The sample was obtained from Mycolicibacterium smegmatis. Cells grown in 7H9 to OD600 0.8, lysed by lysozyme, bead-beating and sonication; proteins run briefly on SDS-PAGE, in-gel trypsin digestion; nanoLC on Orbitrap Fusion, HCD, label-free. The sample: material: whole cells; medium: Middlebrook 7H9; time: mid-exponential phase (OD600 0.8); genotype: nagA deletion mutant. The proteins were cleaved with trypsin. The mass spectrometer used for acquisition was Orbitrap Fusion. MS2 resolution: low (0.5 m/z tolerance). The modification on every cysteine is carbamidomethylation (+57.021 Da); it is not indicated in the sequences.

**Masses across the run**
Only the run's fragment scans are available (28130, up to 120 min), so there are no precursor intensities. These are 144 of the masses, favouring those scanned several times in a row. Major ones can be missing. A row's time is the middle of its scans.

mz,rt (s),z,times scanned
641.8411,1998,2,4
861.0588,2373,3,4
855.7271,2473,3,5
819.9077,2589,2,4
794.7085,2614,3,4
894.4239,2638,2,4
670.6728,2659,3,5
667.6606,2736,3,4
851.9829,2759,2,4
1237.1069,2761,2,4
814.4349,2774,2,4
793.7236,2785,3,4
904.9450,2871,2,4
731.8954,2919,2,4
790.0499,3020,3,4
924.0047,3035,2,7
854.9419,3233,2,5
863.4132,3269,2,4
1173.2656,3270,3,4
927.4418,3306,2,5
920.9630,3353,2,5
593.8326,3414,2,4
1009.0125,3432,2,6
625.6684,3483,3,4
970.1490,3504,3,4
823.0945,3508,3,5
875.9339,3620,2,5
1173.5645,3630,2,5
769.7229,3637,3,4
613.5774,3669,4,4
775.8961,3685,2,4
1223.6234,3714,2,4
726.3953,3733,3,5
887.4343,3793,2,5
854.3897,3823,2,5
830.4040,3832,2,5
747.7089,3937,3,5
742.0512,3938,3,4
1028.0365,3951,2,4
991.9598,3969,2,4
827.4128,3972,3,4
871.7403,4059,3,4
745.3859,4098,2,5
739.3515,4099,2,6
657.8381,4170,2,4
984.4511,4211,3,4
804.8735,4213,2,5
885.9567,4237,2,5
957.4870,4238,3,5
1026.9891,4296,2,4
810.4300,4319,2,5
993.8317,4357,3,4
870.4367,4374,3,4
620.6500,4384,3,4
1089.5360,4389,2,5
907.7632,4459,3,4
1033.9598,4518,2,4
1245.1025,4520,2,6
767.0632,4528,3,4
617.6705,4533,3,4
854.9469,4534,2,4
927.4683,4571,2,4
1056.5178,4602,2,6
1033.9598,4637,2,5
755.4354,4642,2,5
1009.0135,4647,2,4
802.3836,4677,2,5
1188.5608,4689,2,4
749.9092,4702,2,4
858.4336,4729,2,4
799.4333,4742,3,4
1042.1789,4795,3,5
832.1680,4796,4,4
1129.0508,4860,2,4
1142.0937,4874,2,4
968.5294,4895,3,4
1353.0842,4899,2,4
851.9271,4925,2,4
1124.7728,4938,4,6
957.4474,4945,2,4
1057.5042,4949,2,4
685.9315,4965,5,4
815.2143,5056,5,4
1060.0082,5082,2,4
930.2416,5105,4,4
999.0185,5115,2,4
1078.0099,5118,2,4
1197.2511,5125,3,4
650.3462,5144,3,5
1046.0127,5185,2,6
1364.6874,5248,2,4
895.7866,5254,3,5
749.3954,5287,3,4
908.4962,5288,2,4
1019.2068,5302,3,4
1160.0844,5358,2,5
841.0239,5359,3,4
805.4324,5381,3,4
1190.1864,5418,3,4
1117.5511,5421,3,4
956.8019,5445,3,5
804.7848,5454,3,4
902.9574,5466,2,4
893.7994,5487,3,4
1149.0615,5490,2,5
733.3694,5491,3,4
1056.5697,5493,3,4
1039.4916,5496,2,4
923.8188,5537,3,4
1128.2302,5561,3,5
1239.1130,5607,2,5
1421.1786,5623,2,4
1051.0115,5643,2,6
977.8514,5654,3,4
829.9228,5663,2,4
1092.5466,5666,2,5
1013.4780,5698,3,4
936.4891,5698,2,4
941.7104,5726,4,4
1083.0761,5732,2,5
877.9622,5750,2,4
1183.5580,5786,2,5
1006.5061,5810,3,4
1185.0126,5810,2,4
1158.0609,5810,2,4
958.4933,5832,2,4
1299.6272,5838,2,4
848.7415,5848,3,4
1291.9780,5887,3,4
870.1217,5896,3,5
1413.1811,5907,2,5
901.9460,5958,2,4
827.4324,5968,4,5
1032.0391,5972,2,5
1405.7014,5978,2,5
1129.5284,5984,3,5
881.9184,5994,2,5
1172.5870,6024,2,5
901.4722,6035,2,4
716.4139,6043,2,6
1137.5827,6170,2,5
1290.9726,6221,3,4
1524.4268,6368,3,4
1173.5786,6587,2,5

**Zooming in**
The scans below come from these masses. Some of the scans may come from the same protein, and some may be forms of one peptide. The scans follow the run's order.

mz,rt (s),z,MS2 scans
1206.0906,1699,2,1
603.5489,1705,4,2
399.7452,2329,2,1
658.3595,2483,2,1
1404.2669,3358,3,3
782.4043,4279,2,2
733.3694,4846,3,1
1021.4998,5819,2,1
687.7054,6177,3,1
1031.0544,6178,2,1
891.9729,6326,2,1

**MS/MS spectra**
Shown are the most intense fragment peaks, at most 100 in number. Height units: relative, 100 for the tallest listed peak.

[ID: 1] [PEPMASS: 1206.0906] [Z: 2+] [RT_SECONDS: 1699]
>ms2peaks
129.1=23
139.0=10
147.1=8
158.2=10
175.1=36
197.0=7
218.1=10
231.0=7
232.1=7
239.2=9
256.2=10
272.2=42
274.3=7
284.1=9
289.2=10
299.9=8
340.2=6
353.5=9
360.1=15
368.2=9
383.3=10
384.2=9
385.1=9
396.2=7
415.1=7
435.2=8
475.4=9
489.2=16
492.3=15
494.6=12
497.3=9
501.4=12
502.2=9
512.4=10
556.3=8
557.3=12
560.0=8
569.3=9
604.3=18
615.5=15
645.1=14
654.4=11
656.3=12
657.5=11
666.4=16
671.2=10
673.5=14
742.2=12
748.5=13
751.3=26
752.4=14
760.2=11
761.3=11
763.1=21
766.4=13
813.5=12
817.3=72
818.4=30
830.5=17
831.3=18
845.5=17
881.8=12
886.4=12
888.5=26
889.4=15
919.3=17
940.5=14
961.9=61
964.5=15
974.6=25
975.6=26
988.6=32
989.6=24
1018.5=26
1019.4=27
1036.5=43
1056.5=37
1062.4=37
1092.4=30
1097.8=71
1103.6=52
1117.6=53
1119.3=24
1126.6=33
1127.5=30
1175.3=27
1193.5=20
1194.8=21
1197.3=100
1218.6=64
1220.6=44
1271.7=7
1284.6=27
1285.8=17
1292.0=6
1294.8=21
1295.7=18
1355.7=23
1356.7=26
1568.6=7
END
Peak assignments: 129.1 y1-H2O, 147.1 y1, 218.1 y2, 239.2 b2-NH3, 256.2 b2, 272.2 y3-NH3, 289.2 y3, 360.1 y4, 368.2 b3-NH3, 385.1 b3, 489.2 y5, 604.3 y6, 751.3 y7, 752.4 y7 13C, 761.3 b7, 888.5 y8, 889.4 y8 13C, 940.5 y18^2, 961.9 b17^2, 988.6 b9, 989.6 b9 13C, 1056.5 y10, 1097.8 b20^2, 1103.6 b10, 1193.5 y11, 1197.3 precursor-H2O^2, 1218.6 b11, 1355.7 b12
Proposed peptide: VREFSAAVKDDHPAHFDEAAAK (98%)

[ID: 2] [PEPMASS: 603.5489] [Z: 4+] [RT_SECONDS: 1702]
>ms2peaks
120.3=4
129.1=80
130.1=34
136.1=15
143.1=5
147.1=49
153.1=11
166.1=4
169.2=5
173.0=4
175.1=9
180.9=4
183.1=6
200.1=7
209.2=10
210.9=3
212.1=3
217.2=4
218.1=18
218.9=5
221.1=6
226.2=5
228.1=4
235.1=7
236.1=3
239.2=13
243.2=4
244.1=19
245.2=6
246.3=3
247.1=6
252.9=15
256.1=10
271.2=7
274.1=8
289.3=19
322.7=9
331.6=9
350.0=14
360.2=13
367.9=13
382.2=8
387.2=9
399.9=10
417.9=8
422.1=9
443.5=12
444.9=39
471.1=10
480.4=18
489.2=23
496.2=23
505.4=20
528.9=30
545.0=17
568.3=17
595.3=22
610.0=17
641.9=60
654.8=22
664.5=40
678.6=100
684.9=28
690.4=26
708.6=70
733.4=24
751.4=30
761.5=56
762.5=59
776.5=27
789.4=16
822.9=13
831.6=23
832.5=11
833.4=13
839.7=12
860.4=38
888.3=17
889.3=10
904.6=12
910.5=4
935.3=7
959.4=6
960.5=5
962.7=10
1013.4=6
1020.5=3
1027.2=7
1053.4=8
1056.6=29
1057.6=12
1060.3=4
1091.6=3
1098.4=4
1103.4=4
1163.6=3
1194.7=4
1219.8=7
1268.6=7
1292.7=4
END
Same neutral mass as scan 1, at another charge and at about the same time. The peaks in common include scan 1's y1, y2, y3, y4, y5, y7, y8 and y10.
Peak assignments: 147.1 y1, 200.1 y2-H2O, 218.1 y2, 239.2 b2-NH3, 256.1 b2, 271.2 y3-H2O, 289.3 y3, 360.2 y4, 444.9 y8^2, 480.4 y9^2, 489.2 y5, 528.9 y10^2, 610.0 b11^2, 641.9 b17^3, 654.8 y12^2, 678.6 b12^2, 684.9 b18^3, 690.4 b6, 708.6 b19^3, 733.4 y7-H2O or a7, 751.4 y7, 761.5 b7, 762.5 b14^2, 776.5 y14^2, 860.4 b8, 888.3 y8, 889.3 y8 13C, 904.6 b16^2, 959.4 y9, 1056.6 y10, 1057.6 y10 13C, 1103.4 b10
Proposed peptide: VREFSAAVKDDHPAHFDEAAAK (99%)

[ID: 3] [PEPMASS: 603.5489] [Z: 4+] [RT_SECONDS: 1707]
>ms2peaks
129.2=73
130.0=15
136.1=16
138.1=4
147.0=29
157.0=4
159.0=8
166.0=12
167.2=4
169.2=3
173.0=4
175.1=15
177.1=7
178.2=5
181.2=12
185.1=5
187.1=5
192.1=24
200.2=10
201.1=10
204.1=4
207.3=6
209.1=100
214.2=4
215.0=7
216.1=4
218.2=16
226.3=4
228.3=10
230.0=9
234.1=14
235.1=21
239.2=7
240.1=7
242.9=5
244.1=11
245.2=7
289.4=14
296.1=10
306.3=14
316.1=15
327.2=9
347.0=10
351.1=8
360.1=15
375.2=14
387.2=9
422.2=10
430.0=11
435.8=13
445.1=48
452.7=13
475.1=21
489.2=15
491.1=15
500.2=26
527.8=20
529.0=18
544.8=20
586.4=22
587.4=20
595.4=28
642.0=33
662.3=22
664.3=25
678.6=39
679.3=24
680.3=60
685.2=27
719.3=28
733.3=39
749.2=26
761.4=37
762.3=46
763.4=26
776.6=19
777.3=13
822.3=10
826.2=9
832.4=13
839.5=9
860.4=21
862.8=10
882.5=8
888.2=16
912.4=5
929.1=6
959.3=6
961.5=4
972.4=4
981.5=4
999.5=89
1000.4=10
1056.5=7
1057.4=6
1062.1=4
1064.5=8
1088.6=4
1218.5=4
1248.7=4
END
Same precursor as scan 2 and at about the same time. Shared peaks include that scan's y2, y4, y5, y8, y8^2, y9, y10 and y14^2.
Peak assignments: 147.0 y1, 201.1 y2-NH3, 218.2 y2, 239.2 b2-NH3, 360.1 y4, 445.1 y8^2, 452.7 b12^3, 489.2 y5, 642.0 b17^3, 678.6 b12^2, 733.3 y7-H2O or a7, 761.4 b7, 762.3 b14^2, 776.6 y14^2, 826.2 y15^2, 832.4 a8, 860.4 b8, 888.2 y8, 959.3 y9, 1056.5 y10, 1057.4 y10 13C, 1062.1 b19^2, 1088.6 b20-H2O^2, 1218.5 b11
Proposed peptide: VREFSAAVKDDHPAHFDEAAAK (99%)

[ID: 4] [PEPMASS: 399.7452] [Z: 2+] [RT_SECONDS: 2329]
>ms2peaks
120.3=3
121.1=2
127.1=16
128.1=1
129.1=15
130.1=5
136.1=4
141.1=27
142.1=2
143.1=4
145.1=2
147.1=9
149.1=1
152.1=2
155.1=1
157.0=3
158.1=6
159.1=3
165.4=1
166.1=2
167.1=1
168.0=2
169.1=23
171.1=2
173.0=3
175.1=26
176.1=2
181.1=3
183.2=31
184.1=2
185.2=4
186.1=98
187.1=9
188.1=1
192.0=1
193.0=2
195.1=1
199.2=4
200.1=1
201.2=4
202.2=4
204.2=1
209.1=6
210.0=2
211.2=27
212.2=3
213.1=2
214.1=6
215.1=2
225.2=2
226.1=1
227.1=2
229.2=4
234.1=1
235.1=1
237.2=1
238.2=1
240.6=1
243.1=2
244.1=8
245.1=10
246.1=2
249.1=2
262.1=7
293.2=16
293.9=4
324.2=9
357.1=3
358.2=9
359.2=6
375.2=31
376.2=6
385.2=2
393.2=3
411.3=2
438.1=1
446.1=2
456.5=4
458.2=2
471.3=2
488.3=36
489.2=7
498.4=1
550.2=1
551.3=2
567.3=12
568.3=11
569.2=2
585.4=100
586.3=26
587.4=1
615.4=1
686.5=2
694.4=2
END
Peak assignments: 158.1 y1-NH3, 175.1 y1, 186.1 a2, 214.1 b2, 244.1 y2-H2O, 245.1 y2-NH3 or y4^2, 262.1 y2, 293.2 b3-H2O, 358.2 y3-NH3, 375.2 y3, 376.2 y3 13C, 488.3 y4, 489.2 y4 13C, 567.3 y5-H2O, 585.4 y5, 586.3 y5 13C
Proposed peptide: NVPLLSR (98%)

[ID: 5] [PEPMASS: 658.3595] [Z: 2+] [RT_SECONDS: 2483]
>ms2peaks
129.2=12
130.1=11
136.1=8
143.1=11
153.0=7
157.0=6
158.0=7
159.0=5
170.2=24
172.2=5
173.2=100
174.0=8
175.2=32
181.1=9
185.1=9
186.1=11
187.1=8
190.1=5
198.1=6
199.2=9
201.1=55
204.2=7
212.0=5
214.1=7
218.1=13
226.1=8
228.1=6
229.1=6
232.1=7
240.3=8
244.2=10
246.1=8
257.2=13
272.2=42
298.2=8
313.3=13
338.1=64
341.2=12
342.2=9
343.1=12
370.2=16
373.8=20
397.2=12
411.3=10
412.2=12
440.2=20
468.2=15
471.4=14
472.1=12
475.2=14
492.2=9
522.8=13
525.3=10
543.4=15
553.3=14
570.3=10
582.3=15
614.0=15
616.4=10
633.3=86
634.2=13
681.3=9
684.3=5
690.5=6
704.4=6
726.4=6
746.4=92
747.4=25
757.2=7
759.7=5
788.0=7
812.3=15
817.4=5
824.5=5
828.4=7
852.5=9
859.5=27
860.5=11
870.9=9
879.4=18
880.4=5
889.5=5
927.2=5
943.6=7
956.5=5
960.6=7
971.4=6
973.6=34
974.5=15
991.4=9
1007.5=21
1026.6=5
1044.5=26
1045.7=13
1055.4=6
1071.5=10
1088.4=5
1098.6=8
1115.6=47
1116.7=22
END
Peak assignments: 136.1 imm Y, 158.0 y1-NH3, 173.2 a2, 175.2 y1, 201.1 b2, 244.2 a3, 272.2 b3, 338.1 y2, 343.1 b4, 373.8 y6^2, 440.2 b5-NH3, 475.2 y3, 522.8 y9^2, 553.3 b6-NH3, 570.3 b6, 633.3 y5, 634.2 y5 13C, 746.4 y6, 747.4 y6 13C, 824.5 b9-NH3, 859.5 y7, 860.5 y7 13C, 956.5 y8-NH3, 960.6 b10-H2O, 973.6 y8, 974.5 y8 13C, 1026.6 y9-H2O, 1044.5 y9, 1045.7 y9 13C, 1098.6 y10-NH3, 1115.6 y10, 1116.7 y10 13C
Proposed peptide: SIAANIIGTHYR (99%)

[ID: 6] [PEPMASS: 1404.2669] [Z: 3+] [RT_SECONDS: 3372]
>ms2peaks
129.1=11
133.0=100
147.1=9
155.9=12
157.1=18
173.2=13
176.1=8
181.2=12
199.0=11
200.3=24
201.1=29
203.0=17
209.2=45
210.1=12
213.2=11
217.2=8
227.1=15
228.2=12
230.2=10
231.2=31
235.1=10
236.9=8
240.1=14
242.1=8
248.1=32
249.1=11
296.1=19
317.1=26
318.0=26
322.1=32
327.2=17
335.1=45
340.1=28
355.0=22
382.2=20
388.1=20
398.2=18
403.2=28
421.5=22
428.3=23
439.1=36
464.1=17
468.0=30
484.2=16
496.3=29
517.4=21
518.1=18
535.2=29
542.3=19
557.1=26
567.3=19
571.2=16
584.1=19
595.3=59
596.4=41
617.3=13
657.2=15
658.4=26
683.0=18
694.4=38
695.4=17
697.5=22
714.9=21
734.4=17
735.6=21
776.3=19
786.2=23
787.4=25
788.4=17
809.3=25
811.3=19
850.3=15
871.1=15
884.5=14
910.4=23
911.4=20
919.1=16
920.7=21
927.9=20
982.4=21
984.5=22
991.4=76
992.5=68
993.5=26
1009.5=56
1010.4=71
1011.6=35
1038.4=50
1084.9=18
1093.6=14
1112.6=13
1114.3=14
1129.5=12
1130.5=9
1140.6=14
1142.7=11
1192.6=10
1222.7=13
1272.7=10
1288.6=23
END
Peak assignments: none
Proposed peptide: unknown

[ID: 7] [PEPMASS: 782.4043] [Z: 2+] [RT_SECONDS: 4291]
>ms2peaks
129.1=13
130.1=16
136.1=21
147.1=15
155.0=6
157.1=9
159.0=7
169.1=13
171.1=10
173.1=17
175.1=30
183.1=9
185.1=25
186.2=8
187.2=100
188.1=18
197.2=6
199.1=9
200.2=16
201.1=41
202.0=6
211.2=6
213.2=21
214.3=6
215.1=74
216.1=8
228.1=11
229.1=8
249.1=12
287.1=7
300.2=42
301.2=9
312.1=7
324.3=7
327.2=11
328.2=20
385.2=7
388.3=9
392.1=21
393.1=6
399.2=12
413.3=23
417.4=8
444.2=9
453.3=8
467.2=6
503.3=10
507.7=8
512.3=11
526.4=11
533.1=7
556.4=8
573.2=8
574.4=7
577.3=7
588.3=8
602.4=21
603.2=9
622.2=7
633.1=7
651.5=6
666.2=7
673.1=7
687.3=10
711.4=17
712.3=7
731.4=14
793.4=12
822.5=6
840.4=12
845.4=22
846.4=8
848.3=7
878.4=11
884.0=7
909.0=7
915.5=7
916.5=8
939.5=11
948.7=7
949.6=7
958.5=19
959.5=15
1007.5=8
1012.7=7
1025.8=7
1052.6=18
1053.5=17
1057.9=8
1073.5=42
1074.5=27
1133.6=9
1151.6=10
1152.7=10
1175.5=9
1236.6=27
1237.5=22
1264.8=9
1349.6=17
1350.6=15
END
Peak assignments: 136.1 imm Y, 157.1 y1-H2O, 175.1 y1, 187.2 a2, 197.2 b2-H2O, 215.1 b2, 287.1 y2-NH3, 300.2 a3, 328.2 b3, 417.4 y3, 588.3 b5-H2O, 602.4 y5, 603.2 y5 13C, 731.4 y6, 845.4 y7, 846.4 y7 13C, 958.5 y8, 1073.5 y9, 1074.5 y9 13C, 1236.6 y10, 1237.5 y10 13C, 1349.6 y11, 1350.6 y11 13C
Proposed peptide: TILYDINEANLER (99%)

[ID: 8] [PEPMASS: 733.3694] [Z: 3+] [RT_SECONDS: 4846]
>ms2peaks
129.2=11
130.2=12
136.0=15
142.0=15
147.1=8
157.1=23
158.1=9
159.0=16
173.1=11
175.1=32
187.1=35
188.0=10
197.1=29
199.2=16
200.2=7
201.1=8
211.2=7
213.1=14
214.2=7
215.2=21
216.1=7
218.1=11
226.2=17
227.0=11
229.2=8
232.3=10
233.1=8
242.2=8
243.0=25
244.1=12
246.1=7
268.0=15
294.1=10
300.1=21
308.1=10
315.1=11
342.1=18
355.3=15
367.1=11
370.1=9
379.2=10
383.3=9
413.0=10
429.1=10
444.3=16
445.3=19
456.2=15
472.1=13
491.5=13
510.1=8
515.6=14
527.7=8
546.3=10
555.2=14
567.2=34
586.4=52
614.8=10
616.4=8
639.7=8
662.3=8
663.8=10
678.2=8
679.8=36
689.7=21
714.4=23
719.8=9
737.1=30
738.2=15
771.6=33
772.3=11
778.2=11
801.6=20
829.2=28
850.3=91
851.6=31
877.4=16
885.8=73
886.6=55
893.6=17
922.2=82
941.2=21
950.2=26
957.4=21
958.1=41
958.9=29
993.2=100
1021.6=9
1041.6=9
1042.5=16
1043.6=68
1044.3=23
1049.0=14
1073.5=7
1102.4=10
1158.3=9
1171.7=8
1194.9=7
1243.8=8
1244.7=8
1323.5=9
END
Peak assignments: 159.0 a2, 175.1 y1, 187.1 b2, 300.1 b3, 429.1 b4, 444.3 y3, 567.2 y15^3, 586.4 y10^2, 679.8 y12^2, 714.4 b14^2, 737.1 y13^2, 771.6 y6, 801.6 y14^2, 850.3 y15^2, 885.8 y16^2, 950.2 y17^2, 1041.6 y9-NH3, 1171.7 y10
Proposed peptide: ADLEAPEDADLGTEVLDLRR (99%)

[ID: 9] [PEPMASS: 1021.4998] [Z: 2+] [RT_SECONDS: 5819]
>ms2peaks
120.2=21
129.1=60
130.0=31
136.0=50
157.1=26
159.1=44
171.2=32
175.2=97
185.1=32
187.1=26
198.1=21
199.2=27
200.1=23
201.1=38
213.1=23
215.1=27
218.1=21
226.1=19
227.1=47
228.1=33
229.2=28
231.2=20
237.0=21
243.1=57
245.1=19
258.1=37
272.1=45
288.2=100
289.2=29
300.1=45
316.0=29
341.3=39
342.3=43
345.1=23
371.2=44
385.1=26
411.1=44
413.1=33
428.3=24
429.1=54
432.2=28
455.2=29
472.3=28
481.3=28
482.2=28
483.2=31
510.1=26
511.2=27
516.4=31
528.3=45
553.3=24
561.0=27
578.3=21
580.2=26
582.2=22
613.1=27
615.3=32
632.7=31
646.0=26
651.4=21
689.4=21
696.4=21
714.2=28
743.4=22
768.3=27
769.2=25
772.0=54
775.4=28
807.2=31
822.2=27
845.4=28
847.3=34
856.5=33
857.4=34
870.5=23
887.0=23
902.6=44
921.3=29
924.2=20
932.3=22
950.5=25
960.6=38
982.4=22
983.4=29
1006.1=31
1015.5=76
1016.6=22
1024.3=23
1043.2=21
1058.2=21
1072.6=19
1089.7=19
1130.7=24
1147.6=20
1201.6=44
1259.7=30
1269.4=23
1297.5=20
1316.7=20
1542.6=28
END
Against scan 8, this peptide measures about 156.10 Da lighter. The peaks in common include that scan's b2, b3, b4 and y1. Shifted by that mass, divided by the ion's charge: that scan's y3 to 288.2 (y2 here), y6 to 615.3 (y5 here), y10 to 1015.5 (y9 here), y15^2 to 772.0 (y14^2 here).
Peak assignments: 157.1 y1-H2O, 159.1 a2, 175.2 y1, 187.1 b2, 272.1 a3, 288.2 y2, 300.1 b3, 429.1 b4, 516.4 y4, 615.3 y5, 772.0 y14^2, 845.4 y7, 902.6 y8, 1015.5 y9, 1016.6 y9 13C, 1130.7 y10, 1201.6 y11, 1316.7 y12
Proposed peptide: ADLEAPEDADLGTEVLDLR (99%)

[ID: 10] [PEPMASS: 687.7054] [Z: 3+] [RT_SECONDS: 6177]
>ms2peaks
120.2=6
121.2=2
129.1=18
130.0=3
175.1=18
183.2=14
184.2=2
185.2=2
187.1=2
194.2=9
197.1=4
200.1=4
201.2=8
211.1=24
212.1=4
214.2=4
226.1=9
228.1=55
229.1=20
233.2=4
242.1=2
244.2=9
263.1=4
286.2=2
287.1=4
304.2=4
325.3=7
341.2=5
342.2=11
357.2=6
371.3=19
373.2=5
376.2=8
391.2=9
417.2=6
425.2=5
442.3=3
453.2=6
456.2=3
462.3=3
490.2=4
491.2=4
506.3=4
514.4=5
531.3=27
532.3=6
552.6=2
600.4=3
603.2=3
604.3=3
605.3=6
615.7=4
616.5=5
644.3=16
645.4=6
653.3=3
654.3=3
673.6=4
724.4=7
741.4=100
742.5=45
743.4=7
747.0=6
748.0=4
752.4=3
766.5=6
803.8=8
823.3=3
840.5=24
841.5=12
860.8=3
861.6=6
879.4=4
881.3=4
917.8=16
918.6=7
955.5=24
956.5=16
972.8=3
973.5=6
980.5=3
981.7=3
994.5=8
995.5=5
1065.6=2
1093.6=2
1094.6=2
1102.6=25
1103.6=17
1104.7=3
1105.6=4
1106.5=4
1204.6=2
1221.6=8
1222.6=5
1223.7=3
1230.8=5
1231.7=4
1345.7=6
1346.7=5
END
Peak assignments: 175.1 y1, 200.1 a2, 211.1 b2-NH3, 228.1 b2, 287.1 y2-NH3, 304.2 y2, 341.2 b3, 371.3 y6^2, 417.2 y3, 456.2 b4, 531.3 y4, 532.3 y4 13C, 644.3 y5, 645.4 y5 13C, 724.4 y6-NH3, 741.4 y6, 742.5 y6 13C, 747.0 y12^2, 803.8 y13^2, 840.5 y7, 841.5 y7 13C, 917.8 y15^2, 955.5 y8, 956.5 y8 13C, 981.7 y16^2, 1102.6 y9, 1103.6 y9 13C, 1106.5 b9, 1204.6 b10-NH3, 1221.6 b10, 1222.6 b10 13C, 1230.8 y10, 1231.7 y10 13C, 1345.7 y11, 1346.7 y11 13C
Proposed peptide: VQLDLFDKFDVPINLER (99%)

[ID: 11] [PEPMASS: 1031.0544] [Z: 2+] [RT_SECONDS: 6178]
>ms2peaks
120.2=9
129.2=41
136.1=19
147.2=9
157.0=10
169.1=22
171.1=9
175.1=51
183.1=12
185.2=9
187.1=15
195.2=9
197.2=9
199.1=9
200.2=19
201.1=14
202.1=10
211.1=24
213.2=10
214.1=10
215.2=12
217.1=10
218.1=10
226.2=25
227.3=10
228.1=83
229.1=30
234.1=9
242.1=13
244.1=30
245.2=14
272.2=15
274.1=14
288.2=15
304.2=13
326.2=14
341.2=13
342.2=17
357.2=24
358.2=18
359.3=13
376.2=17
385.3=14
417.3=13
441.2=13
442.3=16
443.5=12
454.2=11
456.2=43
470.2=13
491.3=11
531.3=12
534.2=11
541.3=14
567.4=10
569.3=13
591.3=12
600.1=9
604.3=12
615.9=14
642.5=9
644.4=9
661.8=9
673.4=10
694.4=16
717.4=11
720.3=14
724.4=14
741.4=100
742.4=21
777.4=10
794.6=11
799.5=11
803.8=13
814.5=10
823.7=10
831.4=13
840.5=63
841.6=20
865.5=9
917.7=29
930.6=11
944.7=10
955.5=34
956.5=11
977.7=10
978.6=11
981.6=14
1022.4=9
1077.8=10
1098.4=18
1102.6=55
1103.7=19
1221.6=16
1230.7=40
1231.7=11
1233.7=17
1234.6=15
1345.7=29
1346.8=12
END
Same neutral mass as scan 10, in a different charge state and at about the same time. Recurring here: that scan's y6, y7, y8, y9, y10, y11, y15^2 and y16^2.
Peak assignments: 120.2 imm F, 175.1 y1, 200.2 a2, 211.1 b2-NH3, 228.1 b2, 304.2 y2, 341.2 b3, 417.3 y3, 456.2 b4, 531.3 y4, 541.3 a5, 569.3 b5, 615.9 y10^2, 644.4 y5, 673.4 y11^2, 724.4 y6-NH3, 741.4 y6, 742.4 y6 13C, 831.4 b7, 840.5 y7, 841.6 y7 13C, 917.7 y15^2, 955.5 y8, 956.5 y8 13C, 981.6 y16^2, 1102.6 y9, 1103.7 y9 13C, 1221.6 b10, 1230.7 y10, 1231.7 y10 13C, 1345.7 y11, 1346.8 y11 13C
Proposed peptide: VQLDLFDKFDVPINLER (99%)

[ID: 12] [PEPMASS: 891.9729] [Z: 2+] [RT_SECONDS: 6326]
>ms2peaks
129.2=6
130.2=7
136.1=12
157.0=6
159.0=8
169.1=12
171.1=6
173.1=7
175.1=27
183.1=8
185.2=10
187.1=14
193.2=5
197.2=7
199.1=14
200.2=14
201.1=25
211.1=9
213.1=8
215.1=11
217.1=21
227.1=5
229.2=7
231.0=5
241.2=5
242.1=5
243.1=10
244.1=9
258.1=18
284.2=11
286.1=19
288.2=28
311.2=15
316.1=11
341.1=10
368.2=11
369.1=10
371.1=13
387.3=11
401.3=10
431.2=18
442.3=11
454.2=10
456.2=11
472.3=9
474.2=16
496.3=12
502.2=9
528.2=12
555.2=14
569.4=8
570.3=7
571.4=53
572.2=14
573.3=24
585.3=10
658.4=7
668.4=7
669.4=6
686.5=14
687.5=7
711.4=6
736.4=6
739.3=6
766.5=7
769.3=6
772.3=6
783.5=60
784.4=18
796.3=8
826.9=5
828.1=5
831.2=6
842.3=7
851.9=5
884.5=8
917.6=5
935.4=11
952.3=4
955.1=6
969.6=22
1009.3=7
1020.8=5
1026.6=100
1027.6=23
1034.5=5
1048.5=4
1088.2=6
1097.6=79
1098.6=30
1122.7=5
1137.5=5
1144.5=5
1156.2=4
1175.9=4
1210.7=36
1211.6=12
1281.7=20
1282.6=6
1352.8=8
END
Peak assignments: 157.0 y1-H2O, 159.0 imm W, 175.1 y1, 199.1 b2-H2O, 217.1 b2, 288.2 y2 or a3, 316.1 b3, 387.3 y3, 431.2 b4, 474.2 a5, 502.2 b5, 555.2 b6-H2O, 571.4 y5, 572.2 y5 13C, 573.3 b6, 658.4 a7, 686.5 y6, 687.5 y6 13C, 739.3 b8-H2O, 766.5 y7-NH3, 783.5 y7, 784.4 y7 13C, 796.3 b9-H2O, 969.6 y8, 1026.6 y9, 1027.6 y9 13C, 1097.6 y10, 1098.6 y10 13C, 1210.7 y11, 1211.6 y11 13C, 1281.7 y12, 1282.6 y12 13C, 1352.8 y13
Proposed peptide: TDVDAALAGWPDALVLR (99%)

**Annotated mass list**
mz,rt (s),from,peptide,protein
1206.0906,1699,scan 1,VREFSAAVKDDHPAHFDEAAAK,UPF0336 protein MSMEG_0948 (A0QR13)
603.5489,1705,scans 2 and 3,VREFSAAVKDDHPAHFDEAAAK,UPF0336 protein MSMEG_0948 (A0QR13)
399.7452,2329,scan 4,NVPLLSR,NAD(+) diphosphatase (A0QTS4)
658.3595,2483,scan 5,SIAANIIGTHYR,UPF0336 protein MSMEG_0948 (A0QR13)
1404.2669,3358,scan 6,unknown,-
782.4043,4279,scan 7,TILYDINEANLER,3-hydroxybutyryl-CoA dehydrogenase (A0QZR0)
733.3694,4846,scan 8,ADLEAPEDADLGTEVLDLRR,NAD(+) diphosphatase (A0QTS4)
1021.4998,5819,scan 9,ADLEAPEDADLGTEVLDLR,NAD(+) diphosphatase (A0QTS4)
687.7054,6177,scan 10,VQLDLFDKFDVPINLER,UPF0336 protein MSMEG_0948 (A0QR13)
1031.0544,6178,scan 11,VQLDLFDKFDVPINLER,UPF0336 protein MSMEG_0948 (A0QR13)
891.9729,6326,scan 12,TDVDAALAGWPDALVLR,NAD(+) diphosphatase (A0QTS4)

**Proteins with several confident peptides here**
- Scans 1, 2, 3, 5, 10 and 11: 3 peptides of UPF0336 protein MSMEG_0948 (MSMEG_0948, A0QR13). These scans cover residues 2-13, 25-46 and 67-83 of its 177 residues.
- Scans 4, 8, 9 and 12: 4 peptides of NAD(+) diphosphatase (MSMEG_1946, A0QTS4). These scans cover residues 11-17, 28-44 and 91-110 of its 311 residues.